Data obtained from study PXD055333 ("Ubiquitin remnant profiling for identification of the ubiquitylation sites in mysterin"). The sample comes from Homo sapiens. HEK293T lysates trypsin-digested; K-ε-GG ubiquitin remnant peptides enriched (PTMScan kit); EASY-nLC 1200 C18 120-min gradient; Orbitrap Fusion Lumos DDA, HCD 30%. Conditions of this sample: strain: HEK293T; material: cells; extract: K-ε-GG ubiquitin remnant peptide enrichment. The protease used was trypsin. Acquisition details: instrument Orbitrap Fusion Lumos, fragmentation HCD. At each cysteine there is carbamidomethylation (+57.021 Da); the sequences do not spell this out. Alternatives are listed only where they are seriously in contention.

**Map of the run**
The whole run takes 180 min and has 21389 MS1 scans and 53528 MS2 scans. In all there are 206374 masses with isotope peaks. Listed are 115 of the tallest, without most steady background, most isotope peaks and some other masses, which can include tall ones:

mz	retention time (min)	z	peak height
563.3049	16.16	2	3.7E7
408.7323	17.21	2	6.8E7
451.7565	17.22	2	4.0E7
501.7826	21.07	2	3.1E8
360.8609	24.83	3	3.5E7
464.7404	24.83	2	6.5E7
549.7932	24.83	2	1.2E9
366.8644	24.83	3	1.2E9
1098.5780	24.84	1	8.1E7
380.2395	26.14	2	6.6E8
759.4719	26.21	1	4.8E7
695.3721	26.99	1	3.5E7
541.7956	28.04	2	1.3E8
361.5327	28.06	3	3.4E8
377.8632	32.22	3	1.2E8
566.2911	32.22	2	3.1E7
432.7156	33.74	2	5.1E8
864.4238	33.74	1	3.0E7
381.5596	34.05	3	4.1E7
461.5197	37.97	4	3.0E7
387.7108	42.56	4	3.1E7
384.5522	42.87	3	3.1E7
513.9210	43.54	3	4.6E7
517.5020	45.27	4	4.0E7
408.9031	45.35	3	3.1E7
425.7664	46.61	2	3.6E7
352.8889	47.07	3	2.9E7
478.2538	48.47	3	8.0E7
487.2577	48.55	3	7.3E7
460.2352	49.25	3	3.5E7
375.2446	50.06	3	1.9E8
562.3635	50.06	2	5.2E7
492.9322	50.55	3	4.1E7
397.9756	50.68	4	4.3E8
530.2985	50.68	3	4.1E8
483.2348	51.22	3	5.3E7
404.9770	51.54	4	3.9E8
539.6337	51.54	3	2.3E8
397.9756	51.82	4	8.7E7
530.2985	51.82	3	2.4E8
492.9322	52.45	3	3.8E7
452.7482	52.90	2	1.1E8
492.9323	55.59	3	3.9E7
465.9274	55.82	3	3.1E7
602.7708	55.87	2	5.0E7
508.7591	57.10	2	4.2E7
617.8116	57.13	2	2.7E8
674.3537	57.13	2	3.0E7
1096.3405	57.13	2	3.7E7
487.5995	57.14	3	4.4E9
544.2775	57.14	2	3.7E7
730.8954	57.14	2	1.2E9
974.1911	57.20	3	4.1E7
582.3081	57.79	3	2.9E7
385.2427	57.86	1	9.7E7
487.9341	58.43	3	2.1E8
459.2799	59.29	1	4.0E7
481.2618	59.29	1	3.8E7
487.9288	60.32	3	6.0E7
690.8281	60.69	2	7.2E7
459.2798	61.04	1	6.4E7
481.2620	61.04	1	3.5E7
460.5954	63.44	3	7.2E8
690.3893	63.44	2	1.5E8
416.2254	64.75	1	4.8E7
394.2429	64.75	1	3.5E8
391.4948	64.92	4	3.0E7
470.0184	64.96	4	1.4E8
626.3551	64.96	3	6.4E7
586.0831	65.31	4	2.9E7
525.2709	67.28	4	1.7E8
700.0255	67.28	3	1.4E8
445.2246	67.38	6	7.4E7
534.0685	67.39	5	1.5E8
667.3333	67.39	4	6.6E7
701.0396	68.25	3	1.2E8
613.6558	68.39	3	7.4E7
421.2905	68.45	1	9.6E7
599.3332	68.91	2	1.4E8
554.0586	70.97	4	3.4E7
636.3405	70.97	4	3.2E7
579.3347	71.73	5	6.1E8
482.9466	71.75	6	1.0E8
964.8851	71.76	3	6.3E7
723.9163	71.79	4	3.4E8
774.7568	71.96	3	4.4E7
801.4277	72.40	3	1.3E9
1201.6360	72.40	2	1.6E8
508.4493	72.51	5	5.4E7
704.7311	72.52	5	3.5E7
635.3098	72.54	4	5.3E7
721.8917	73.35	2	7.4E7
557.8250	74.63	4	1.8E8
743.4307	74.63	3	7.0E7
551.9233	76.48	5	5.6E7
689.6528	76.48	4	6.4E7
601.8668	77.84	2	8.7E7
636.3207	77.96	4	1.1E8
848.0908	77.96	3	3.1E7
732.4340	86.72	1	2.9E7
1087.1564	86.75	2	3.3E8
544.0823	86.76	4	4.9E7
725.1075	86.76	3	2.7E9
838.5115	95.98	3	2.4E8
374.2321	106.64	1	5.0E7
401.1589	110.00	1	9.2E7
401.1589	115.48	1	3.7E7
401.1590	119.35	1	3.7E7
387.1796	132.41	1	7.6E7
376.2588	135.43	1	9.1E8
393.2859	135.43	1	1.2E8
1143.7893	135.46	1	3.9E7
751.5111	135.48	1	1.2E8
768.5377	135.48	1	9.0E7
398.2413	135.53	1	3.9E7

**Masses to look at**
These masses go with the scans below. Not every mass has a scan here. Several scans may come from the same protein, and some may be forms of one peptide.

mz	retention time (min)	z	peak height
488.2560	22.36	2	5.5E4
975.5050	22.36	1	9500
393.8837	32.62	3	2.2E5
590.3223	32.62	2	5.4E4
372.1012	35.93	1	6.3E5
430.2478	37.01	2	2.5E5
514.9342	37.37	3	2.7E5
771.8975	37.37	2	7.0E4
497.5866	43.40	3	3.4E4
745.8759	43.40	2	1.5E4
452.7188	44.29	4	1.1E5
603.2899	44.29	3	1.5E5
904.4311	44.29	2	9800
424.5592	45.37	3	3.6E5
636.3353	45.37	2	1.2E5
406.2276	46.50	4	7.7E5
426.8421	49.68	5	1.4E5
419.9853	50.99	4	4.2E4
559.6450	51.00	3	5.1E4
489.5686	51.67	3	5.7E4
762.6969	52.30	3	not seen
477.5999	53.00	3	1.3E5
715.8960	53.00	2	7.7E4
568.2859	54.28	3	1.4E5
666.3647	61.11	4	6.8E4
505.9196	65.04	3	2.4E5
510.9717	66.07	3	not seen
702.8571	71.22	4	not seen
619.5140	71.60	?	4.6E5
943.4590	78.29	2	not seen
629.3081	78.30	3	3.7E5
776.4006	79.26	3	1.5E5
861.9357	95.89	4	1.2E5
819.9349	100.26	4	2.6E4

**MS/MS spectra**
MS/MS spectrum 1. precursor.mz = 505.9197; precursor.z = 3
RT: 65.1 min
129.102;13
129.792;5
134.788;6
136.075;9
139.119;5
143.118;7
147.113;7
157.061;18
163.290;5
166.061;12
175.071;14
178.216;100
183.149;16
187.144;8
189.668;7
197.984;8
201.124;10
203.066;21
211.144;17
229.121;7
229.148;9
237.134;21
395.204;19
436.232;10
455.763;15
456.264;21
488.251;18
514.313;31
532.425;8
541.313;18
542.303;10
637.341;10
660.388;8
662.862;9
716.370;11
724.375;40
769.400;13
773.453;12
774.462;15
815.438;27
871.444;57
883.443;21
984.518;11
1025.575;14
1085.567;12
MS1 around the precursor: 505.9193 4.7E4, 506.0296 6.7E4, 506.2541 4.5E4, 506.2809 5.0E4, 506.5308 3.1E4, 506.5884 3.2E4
Annotated peaks: [(395.204, "y3 +YGR"), (637.341, "y4 +K(gg)"), (724.375, "y5 +S"), (871.444, "y6 +F"), (436.232, "y6^2"), (984.518, "y7 +I"), (1085.567, "y8 +T"), (203.066, "b2 +SD"), (175.071, "a2"), (136.075, "Imm-Y")]
Suggested sequence: SDVETIFSK(gg)YGR, 99%

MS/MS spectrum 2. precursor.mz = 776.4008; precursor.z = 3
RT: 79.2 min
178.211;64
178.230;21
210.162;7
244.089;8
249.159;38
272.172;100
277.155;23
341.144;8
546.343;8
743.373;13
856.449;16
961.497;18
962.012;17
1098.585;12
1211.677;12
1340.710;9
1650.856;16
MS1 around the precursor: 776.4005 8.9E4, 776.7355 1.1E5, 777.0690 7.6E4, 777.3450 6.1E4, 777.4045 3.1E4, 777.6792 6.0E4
Annotated peaks: [(272.172, "y2 +PR"), (743.373, "y6"), (856.449, "y7 +I"), (1098.585, "y8 +K(gg)"), (1211.677, "y9 +L"), (1340.710, "y10 +E"), (961.497, "y15^2"), (277.155, "b2 +LY"), (962.012, "b15-H2O^2"), (249.159, "a2"), (341.144, "int. PDQ")]
Suggested sequence: LYEPDQLQELK(gg)IENLDPR, 90%

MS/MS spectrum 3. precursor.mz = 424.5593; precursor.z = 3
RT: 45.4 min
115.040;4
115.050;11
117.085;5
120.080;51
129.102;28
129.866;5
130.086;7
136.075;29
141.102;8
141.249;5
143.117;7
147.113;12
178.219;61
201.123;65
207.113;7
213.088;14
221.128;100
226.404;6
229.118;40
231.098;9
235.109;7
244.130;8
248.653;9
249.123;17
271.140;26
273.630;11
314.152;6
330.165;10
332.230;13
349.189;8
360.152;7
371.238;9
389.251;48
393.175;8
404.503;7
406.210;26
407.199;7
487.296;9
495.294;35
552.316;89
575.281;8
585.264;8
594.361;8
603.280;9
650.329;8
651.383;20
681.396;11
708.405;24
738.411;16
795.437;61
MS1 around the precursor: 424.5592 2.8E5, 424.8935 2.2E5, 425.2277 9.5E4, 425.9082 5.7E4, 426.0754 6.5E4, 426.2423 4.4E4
Annotated peaks: [(147.113, "y1 +K"), (389.251, "y2 +K(gg)"), (552.316, "y3 +Y"), (651.383, "y4 +V"), (708.405, "y5 +G"), (795.437, "y6 +S"), (229.118, "b2 +VE"), (330.165, "b3 +T"), (129.102, "y1-H2O"), (130.086, "y1-NH3"), (371.238, "y2-H2O"), (603.280, "b6-H2O"), (201.123, "a2"), (207.113, "int. FS-CO"), (213.088, "int. ET-H2O"), (221.128, "int. TF-CO"), (231.098, "int. ET"), (235.109, "int. FS"), (244.130, "int. SGV"), (249.123, "int. TF"), (393.175, "int. TFSG"), (406.210, "int. YK(gg)"), (120.080, "Imm-F"), (136.075, "Imm-Y")]
Suggested sequence: VETFSGVYK(gg)K, 99%

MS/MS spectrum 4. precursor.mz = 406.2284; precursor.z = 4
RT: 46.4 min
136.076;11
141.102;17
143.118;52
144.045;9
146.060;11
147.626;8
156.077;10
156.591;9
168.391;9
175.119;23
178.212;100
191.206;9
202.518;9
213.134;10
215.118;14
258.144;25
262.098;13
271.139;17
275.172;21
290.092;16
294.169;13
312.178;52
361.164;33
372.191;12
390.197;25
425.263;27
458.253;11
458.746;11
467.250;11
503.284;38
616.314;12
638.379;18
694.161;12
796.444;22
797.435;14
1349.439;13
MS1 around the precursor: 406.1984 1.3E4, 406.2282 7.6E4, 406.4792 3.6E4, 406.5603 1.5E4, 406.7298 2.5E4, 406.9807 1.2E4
Annotated peaks: [(175.119, "y1 +R"), (312.178, "y2 +H"), (156.591, "y2^2"), (425.263, "y3 +L"), (213.134, "y3^2"), (638.379, "y5 +NV"), (796.444, "y7 +SA"), (467.250, "y8^2 +H"), (294.169, "y2-H2O"), (458.253, "y8-H2O^2"), (458.746, "y8-NH3^2"), (143.118, "a2"), (372.191, "int. SANV"), (136.076, "Imm-Y")]
Suggested sequence: GLK(gg)YIHSANVLHR, 99%

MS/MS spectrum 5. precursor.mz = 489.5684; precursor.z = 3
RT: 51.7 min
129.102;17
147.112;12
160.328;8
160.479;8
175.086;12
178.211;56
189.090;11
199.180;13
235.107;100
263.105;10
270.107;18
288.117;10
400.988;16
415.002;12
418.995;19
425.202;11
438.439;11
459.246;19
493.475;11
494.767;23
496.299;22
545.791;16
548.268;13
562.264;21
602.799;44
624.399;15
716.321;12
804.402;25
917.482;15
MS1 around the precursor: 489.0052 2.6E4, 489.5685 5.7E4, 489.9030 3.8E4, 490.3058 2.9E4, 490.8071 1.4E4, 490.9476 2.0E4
Annotated peaks: [(147.112, "y1 +K"), (425.202, "y3 +YD"), (562.264, "y4 +H"), (804.402, "y5 +K(gg)"), (917.482, "y6 +L"), (459.246, "y6^2"), (494.767, "y7^2 +A"), (602.799, "y9^2 +DT"), (263.105, "b2 +DF"), (129.102, "y1-H2O"), (235.107, "a2"), (270.107, "int. DTA-H2O"), (288.117, "int. DTA")]
Suggested sequence: DFDTALK(gg)HYDK, 99%

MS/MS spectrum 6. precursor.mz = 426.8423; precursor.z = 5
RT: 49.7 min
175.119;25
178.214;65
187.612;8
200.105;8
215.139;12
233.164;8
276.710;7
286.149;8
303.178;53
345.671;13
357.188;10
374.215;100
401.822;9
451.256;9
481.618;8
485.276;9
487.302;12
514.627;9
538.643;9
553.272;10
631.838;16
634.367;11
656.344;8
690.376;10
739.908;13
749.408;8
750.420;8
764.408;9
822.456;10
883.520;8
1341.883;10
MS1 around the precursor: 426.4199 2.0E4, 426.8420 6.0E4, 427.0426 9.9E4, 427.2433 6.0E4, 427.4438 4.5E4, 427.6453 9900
Annotated peaks: [(175.119, "y1 +R"), (303.178, "y2 +Q"), (374.215, "y3 +A"), (187.612, "y3^2"), (487.302, "y4 +I"), (634.367, "y5 +F"), (485.276, "y8^2 +HVV"), (822.456, "b13^2"), (286.149, "y2-NH3"), (357.188, "y3-NH3"), (750.420, "y13-NH3^2"), (690.376, "b11-H2O^2"), (739.908, "b12-H2O^2"), (215.139, "a2"), (200.105, "int. AQ")]
Suggested sequence: ELEK(gg)KFSGKHVVFIAQR, 35% or ELEKK(gg)FSGKHVVFIAQR, 30% or ELEKKFSGK(gg)HVVFIAQR, 25%

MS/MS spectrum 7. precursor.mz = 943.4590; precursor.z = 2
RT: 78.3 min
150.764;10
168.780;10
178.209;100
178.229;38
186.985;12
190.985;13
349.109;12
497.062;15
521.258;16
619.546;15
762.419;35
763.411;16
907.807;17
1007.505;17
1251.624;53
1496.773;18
Annotated peaks: [(762.419, "y6"), (1007.505, "y8 +NM"), (1251.624, "y10 +PF"), (521.258, "b3 +K(gg)FM")]
Suggested sequence: K(gg)FMNPFNMPNLYQK, 90%

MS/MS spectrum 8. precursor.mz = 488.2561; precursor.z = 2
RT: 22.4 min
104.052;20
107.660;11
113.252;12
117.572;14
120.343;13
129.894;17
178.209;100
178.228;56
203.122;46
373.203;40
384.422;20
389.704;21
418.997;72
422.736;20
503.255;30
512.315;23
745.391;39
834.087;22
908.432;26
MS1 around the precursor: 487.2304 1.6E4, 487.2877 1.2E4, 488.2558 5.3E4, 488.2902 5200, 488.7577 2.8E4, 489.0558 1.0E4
Annotated peaks: [(503.255, "y4"), (745.391, "y5 +K(gg)"), (373.203, "y5^2"), (422.736, "y6^2 +V"), (203.122, "a2"), (104.052, "Imm-M")]
Suggested sequence: MVK(gg)EAQR, 95%

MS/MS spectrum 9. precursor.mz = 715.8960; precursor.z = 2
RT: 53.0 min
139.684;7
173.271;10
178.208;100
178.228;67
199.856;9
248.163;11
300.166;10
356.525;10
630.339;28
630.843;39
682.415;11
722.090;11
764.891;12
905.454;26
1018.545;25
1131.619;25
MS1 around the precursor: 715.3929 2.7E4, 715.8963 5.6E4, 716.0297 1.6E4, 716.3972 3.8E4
Annotated peaks: [(905.454, "y8"), (1018.545, "y9 +L"), (1131.619, "y10 +L"), (300.166, "b2 +GK(gg)")]
Suggested sequence: GK(gg)LLSNDEVTIK, 90%

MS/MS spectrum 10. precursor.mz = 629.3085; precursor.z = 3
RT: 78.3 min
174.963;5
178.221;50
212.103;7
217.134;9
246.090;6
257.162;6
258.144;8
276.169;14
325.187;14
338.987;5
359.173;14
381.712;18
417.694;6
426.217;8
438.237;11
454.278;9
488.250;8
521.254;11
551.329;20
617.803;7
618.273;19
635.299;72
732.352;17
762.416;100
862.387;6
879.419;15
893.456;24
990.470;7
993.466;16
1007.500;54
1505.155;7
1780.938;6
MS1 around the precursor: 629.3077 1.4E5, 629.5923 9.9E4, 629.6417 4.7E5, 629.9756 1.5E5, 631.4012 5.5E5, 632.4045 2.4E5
The same neutral mass as scan 7, in a different charge state and at about the same time. The peaks in common include that scan's b3, y6 and y8.
Annotated peaks: [(438.237, "y3 +YQK"), (762.416, "y6 +PNL"), (381.712, "y6^2"), (893.456, "y7 +M"), (1007.500, "y8 +N"), (521.254, "b3 +K(gg)FM"), (635.299, "b4 +N"), (732.352, "b5 +P"), (879.419, "b6 +F"), (993.466, "b7 +N"), (257.162, "y2-H2O"), (258.144, "y2-NH3"), (990.470, "y8-NH3"), (617.803, "y10-NH3^2"), (618.273, "b4-NH3"), (862.387, "b6-NH3"), (212.103, "int. NP"), (246.090, "int. MN"), (325.187, "int. PNL"), (359.173, "int. NPF"), (488.250, "int. PNLY")]
Suggested sequence: K(gg)FMNPFNMPNLYQK, 99%

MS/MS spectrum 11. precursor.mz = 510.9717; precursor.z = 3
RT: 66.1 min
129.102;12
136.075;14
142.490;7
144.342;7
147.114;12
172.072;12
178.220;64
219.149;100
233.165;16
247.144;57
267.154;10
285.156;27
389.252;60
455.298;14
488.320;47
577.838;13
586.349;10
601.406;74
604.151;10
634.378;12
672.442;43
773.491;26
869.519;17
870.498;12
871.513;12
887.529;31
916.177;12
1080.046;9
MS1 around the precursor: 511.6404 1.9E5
Annotated peaks: [(147.114, "y1 +K"), (389.252, "y2 +K(gg)"), (488.320, "y3 +V"), (601.406, "y4 +L"), (672.442, "y5 +A"), (773.491, "y6 +T"), (887.529, "y7 +N"), (586.349, "y10^2 +GNL"), (247.144, "b2 +VF"), (129.102, "y1-H2O"), (869.519, "y7-H2O"), (634.378, "y11-NH3^2"), (219.149, "a2"), (172.072, "int. GN"), (285.156, "int. IGN"), (455.298, "int. LVK(gg)")]
Suggested sequence: VFIGNLNTALVK(gg)K, 85% or VFIGNLNTAIVK(gg)K, 10%

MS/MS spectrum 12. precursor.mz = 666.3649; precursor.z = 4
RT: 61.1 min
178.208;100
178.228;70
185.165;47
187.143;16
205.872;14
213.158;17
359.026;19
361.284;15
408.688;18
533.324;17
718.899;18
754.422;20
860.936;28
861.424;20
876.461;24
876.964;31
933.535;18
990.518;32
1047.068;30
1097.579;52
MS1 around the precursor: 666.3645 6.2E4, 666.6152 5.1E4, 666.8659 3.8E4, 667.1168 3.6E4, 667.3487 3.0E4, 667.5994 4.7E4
Annotated peaks: [(876.461, "y15^2"), (990.518, "y17^2 +DI"), (1047.068, "y18^2 +L"), (1097.579, "y19^2 +T"), (213.158, "b2 +VL"), (185.165, "a2"), (876.964, "y15^2 13C")]
Suggested sequence: VLAGQTLDINMAGEPKPDRPK(gg)GLK, 30% or VLAGQTLDINMAGEPK(gg)PDRPKGLK, 20% or VLAGQTLDINMAGEPKPDRPKGLK(gg), 5%

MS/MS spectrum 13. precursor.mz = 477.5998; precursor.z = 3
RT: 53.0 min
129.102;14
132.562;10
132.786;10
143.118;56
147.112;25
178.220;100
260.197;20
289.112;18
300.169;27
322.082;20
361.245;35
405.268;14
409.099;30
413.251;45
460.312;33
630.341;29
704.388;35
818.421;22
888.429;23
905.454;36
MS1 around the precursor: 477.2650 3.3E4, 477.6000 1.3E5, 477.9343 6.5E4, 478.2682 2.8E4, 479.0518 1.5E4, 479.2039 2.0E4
Annotated peaks: [(147.112, "y1 +K"), (260.197, "y2 +I"), (361.245, "y3 +T"), (460.312, "y4 +V"), (704.388, "y6 +DE"), (818.421, "y7 +N"), (905.454, "y8 +S"), (300.169, "b2 +GK(gg)"), (413.251, "b3 +L"), (129.102, "y1-H2O"), (888.429, "y8-NH3")]
Suggested sequence: GK(gg)LLSNDEVTIK, 99%

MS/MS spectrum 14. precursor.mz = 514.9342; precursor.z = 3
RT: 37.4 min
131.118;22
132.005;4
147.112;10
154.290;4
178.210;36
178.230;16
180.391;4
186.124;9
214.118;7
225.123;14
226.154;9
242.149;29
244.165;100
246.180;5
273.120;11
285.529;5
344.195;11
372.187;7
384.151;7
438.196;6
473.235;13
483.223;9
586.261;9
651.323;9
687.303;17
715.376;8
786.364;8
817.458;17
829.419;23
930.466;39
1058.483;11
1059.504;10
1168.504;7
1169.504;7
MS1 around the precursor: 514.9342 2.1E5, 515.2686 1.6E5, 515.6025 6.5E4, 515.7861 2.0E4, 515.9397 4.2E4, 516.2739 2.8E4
Annotated peaks: [(147.112, "y1 +K"), (244.165, "y2 +P"), (473.235, "y4 +ND"), (715.376, "y5 +K(gg)"), (829.419, "y6 +N"), (930.466, "y7 +T"), (651.323, "y11^2"), (242.149, "b2 +LQ"), (226.154, "y2-H2O"), (225.123, "b2-NH3"), (186.124, "int. NV-CO"), (214.118, "int. NV"), (273.120, "int. ASN"), (372.187, "int. ASNV"), (586.261, "int. NK(gg)ND")]
Suggested sequence: LQASNVTNK(gg)NDPK, 99%

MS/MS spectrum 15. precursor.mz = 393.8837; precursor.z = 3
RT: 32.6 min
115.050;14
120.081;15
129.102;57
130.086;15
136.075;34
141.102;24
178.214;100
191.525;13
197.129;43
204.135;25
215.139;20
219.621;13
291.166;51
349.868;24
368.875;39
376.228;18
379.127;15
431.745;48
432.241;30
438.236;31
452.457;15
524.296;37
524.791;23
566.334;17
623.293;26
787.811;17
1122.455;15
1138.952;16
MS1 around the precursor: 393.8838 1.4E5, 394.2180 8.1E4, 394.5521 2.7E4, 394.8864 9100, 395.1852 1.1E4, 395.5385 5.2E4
Annotated peaks: [(204.135, "y2 +GK"), (291.166, "y3 +S"), (438.236, "y4 +F"), (219.621, "y4^2"), (566.334, "y5 +K"), (129.102, "y1-H2O"), (130.086, "y1-NH3"), (215.139, "a2"), (120.081, "Imm-F")]
Suggested sequence: ELEK(gg)KFSGK, 90% or ELEKK(gg)FSGK, 10%

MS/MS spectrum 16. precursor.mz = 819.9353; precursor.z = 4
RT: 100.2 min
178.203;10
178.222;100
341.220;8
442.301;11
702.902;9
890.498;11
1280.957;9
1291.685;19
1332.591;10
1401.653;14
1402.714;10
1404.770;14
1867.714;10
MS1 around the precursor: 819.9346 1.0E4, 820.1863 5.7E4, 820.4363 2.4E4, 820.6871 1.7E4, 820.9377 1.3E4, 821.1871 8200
Annotated peaks: [(890.498, "y7"), (1291.685, "y11"), (1404.770, "y12 +I"), (442.301, "b4")]
Suggested sequence: KISIPVDISDSDMMLNIINSSITTK(gg)AISR, 60%

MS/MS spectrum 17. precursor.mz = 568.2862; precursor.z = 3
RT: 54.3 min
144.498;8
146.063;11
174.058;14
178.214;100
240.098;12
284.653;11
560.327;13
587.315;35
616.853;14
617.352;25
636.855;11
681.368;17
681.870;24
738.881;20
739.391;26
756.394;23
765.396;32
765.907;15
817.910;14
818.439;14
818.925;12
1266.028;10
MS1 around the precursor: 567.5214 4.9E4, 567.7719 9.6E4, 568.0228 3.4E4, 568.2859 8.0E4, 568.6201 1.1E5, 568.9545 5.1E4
Annotated peaks: [(587.315, "y9^2"), (636.855, "y10^2 +V"), (765.396, "y12^2 +EQ"), (174.058, "b1 +(ac)-M"), (756.394, "y12-H2O^2"), (146.063, "a1")]
Suggested sequence: (ac)-MEQVNELKEKGNK(gg), 50% or (ac)-MEQVNELKEK(gg)GNK, 20% or (ac)-MEQVNELK(gg)EKGNK, 15%

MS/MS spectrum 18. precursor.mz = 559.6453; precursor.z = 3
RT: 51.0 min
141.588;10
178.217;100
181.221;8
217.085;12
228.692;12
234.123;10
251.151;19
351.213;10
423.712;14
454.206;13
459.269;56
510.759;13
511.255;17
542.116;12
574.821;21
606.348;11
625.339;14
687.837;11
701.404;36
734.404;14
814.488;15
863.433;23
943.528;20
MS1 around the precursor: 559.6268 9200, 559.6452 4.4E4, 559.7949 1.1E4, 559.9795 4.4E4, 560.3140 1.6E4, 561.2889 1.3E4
Annotated peaks: [(459.269, "y4"), (701.404, "y5 +K(gg)"), (351.213, "y5^2"), (814.488, "y6 +L"), (943.528, "y7 +E"), (251.151, "b2 +LH"), (734.404, "b6"), (863.433, "b7 +E"), (423.712, "b7-NH3^2")]
Suggested sequence: LHNQLQELK(gg)GNIR, 90%

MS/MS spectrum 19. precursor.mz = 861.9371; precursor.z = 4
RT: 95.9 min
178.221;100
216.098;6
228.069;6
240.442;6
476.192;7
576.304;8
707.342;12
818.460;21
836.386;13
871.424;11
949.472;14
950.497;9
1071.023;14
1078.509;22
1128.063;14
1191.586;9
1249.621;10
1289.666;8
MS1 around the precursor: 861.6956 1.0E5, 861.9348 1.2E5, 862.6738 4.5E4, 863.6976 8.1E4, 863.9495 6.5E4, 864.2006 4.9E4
Annotated peaks: [(576.304, "y5"), (707.342, "y6 +M"), (836.386, "y7 +E"), (949.472, "y8 +L"), (1078.509, "y9 +E"), (1191.586, "y10 +L"), (871.424, "b15^2"), (1071.023, "b19^2")]
Suggested sequence: IVK(gg)PNGEKPDEFESGISQALLELEMNSDLK, 50% or IVKPNGEK(gg)PDEFESGISQALLELEMNSDLK, 35%

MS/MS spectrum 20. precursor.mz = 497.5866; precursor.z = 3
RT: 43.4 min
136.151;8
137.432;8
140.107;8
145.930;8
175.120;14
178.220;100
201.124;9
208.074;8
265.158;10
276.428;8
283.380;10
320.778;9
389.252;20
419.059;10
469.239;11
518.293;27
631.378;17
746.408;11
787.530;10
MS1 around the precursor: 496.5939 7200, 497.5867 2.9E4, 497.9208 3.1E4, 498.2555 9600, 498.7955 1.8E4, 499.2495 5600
Annotated peaks: [(175.120, "y1 +R"), (389.252, "y3 +IT"), (518.293, "y4 +E"), (631.378, "y5 +I"), (746.408, "y6 +D")]
Suggested sequence: K(gg)GESQTDIEITR, 90%

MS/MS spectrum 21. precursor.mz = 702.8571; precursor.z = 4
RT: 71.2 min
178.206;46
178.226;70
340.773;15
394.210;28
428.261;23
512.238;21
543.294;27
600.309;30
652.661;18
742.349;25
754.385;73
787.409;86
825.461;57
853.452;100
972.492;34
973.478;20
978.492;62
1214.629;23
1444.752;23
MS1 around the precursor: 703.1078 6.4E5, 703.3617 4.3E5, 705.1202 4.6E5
Annotated peaks: [(428.261, "y4"), (787.409, "y7 +PFD"), (394.210, "y7^2"), (972.492, "y9 +GQ"), (1214.629, "y10 +K(gg)"), (1444.752, "y12 +MV"), (978.492, "y17^2"), (652.661, "y17^3"), (543.294, "b5"), (600.309, "b6 +G"), (754.385, "b8 +PG"), (853.452, "b9 +V"), (825.461, "a9"), (512.238, "int. PGEVE")]
Suggested sequence: RTEGVGPGVPGEVEMVK(gg)GQPFDVGPR, 90%

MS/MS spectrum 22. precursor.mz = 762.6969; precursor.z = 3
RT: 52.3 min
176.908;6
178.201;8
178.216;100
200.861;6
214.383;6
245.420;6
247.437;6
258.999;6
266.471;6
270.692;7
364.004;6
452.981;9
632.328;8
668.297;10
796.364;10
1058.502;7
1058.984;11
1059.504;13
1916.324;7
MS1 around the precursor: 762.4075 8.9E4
Annotated peaks: [(668.297, "y5"), (796.364, "y6 +Q"), (1058.502, "y17^2")]
Suggested sequence: VAGCSVHK(gg)GYAFVQYSNER, 60%

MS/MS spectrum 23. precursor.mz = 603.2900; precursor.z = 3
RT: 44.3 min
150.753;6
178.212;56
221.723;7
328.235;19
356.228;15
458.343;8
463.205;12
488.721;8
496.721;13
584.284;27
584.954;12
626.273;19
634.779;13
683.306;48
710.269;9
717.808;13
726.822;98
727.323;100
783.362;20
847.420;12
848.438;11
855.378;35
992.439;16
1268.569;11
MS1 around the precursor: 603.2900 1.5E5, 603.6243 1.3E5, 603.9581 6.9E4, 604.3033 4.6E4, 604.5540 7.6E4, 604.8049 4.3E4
Annotated peaks: [(463.205, "y3 +CQR"), (626.273, "y4 +Y"), (727.323, "y5 +T"), (855.378, "y6 +Q"), (992.439, "y7 +H"), (496.721, "y7^2"), (634.779, "y9^2 +FE"), (683.306, "y10^2 +P"), (726.822, "y11^2 +S"), (783.362, "y12^2 +I"), (356.228, "b2 +K(gg)I"), (717.808, "y11-H2O^2"), (328.235, "a2")]
Suggested sequence: K(gg)ISPFEHQTYCQR, 99%

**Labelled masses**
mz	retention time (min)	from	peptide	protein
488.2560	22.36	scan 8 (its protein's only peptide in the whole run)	MVK(gg)EAQR	RIOK1 (rests on one peptide)
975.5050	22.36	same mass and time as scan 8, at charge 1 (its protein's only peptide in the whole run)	MVK(gg)EAQR	RIOK1 (rests on one peptide)
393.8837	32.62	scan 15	ELEK(gg)KFSGK (site uncertain)	RPS7
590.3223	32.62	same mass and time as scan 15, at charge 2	ELEK(gg)KFSGK (site uncertain)	RPS7
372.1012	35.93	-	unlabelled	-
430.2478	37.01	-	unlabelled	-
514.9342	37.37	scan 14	LQASNVTNK(gg)NDPK	RALY
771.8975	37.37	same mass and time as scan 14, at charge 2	LQASNVTNK(gg)NDPK	RALY
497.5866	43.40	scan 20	K(gg)GESQTDIEITR	CCT3
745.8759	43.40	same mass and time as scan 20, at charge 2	K(gg)GESQTDIEITR	CCT3
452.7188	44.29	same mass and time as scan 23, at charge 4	K(gg)ISPFEHQTYCQR	MAPK3 (or a close relative)
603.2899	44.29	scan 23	K(gg)ISPFEHQTYCQR	MAPK3 (or a close relative)
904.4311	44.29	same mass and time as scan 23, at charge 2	K(gg)ISPFEHQTYCQR	MAPK3 (or a close relative)
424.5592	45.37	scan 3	VETFSGVYK(gg)K	RPS7
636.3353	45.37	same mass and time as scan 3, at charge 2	VETFSGVYK(gg)K	RPS7
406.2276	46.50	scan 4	GLK(gg)YIHSANVLHR	MAPK3 (or a close relative)
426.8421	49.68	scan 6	ELEK(gg)KFSGKHVVFIAQR (site uncertain)	RPS7
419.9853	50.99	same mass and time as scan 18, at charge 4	LHNQLQELK(gg)GNIR	KIFC1
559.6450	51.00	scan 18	LHNQLQELK(gg)GNIR	KIFC1
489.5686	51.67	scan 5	DFDTALK(gg)HYDK	STIP1
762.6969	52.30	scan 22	VAGCSVHK(gg)GYAFVQYSNER (uncertain)	RALY, if the peptide is right
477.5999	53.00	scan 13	GK(gg)LLSNDEVTIK	TFG
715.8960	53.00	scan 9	GK(gg)LLSNDEVTIK	TFG
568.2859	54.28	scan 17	(ac)-MEQVNELKEKGNK(gg) (site uncertain)	STIP1
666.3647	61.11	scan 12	VLAGQTLDINMAGEPKPDRPK(gg)GLK (only a guess)	RALY, if the peptide is right
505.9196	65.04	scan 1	SDVETIFSK(gg)YGR	RALY
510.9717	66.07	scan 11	VFIGNLNTALVK(gg)K	RALY (or a close relative)
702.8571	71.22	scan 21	RTEGVGPGVPGEVEMVK(gg)GQPFDVGPR	MAPK3
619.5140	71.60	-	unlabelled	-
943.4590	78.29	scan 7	K(gg)FMNPFNMPNLYQK	STIP1
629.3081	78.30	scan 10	K(gg)FMNPFNMPNLYQK	STIP1
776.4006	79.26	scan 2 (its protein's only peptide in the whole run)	LYEPDQLQELK(gg)IENLDPR	FAM120A (rests on one peptide)
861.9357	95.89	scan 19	IVK(gg)PNGEKPDEFESGISQALLELEMNSDLK (site uncertain)	RPS7
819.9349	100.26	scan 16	KISIPVDISDSDMMLNIINSSITTK(gg)AISR (uncertain)	CCT3, if the peptide is right

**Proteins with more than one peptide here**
- Scans 1, 11 and 14: 3 peptides of RNA-binding protein Raly (RALY, Q9UKM9). These scans cover residues 5-17 and 23-47 of its 306 residues. 1 of the peptides could also come from a close relative. Scans 12 and 22 may belong here too.
- Scans 3, 6, 15 and 19: 4 peptides of Small ribosomal subunit protein eS7 (RPS7, P62081). These scans cover residues 8-37, 82-98 and 170-179 of its 194 residues.
- Scans 4, 21 and 23: 3 peptides of Mitogen-activated protein kinase 3 (MAPK3, P27361). These scans cover residues 16-41, 72-84 and 153-165 of its 379 residues. 2 of the peptides could also come from a close relative.
- Scans 5, 7, 10 and 17: 3 peptides of Stress-induced-phosphoprotein 1 (STIP1, P31948). These scans cover residues 1-13, 123-136 and 240-250 of its 543 residues.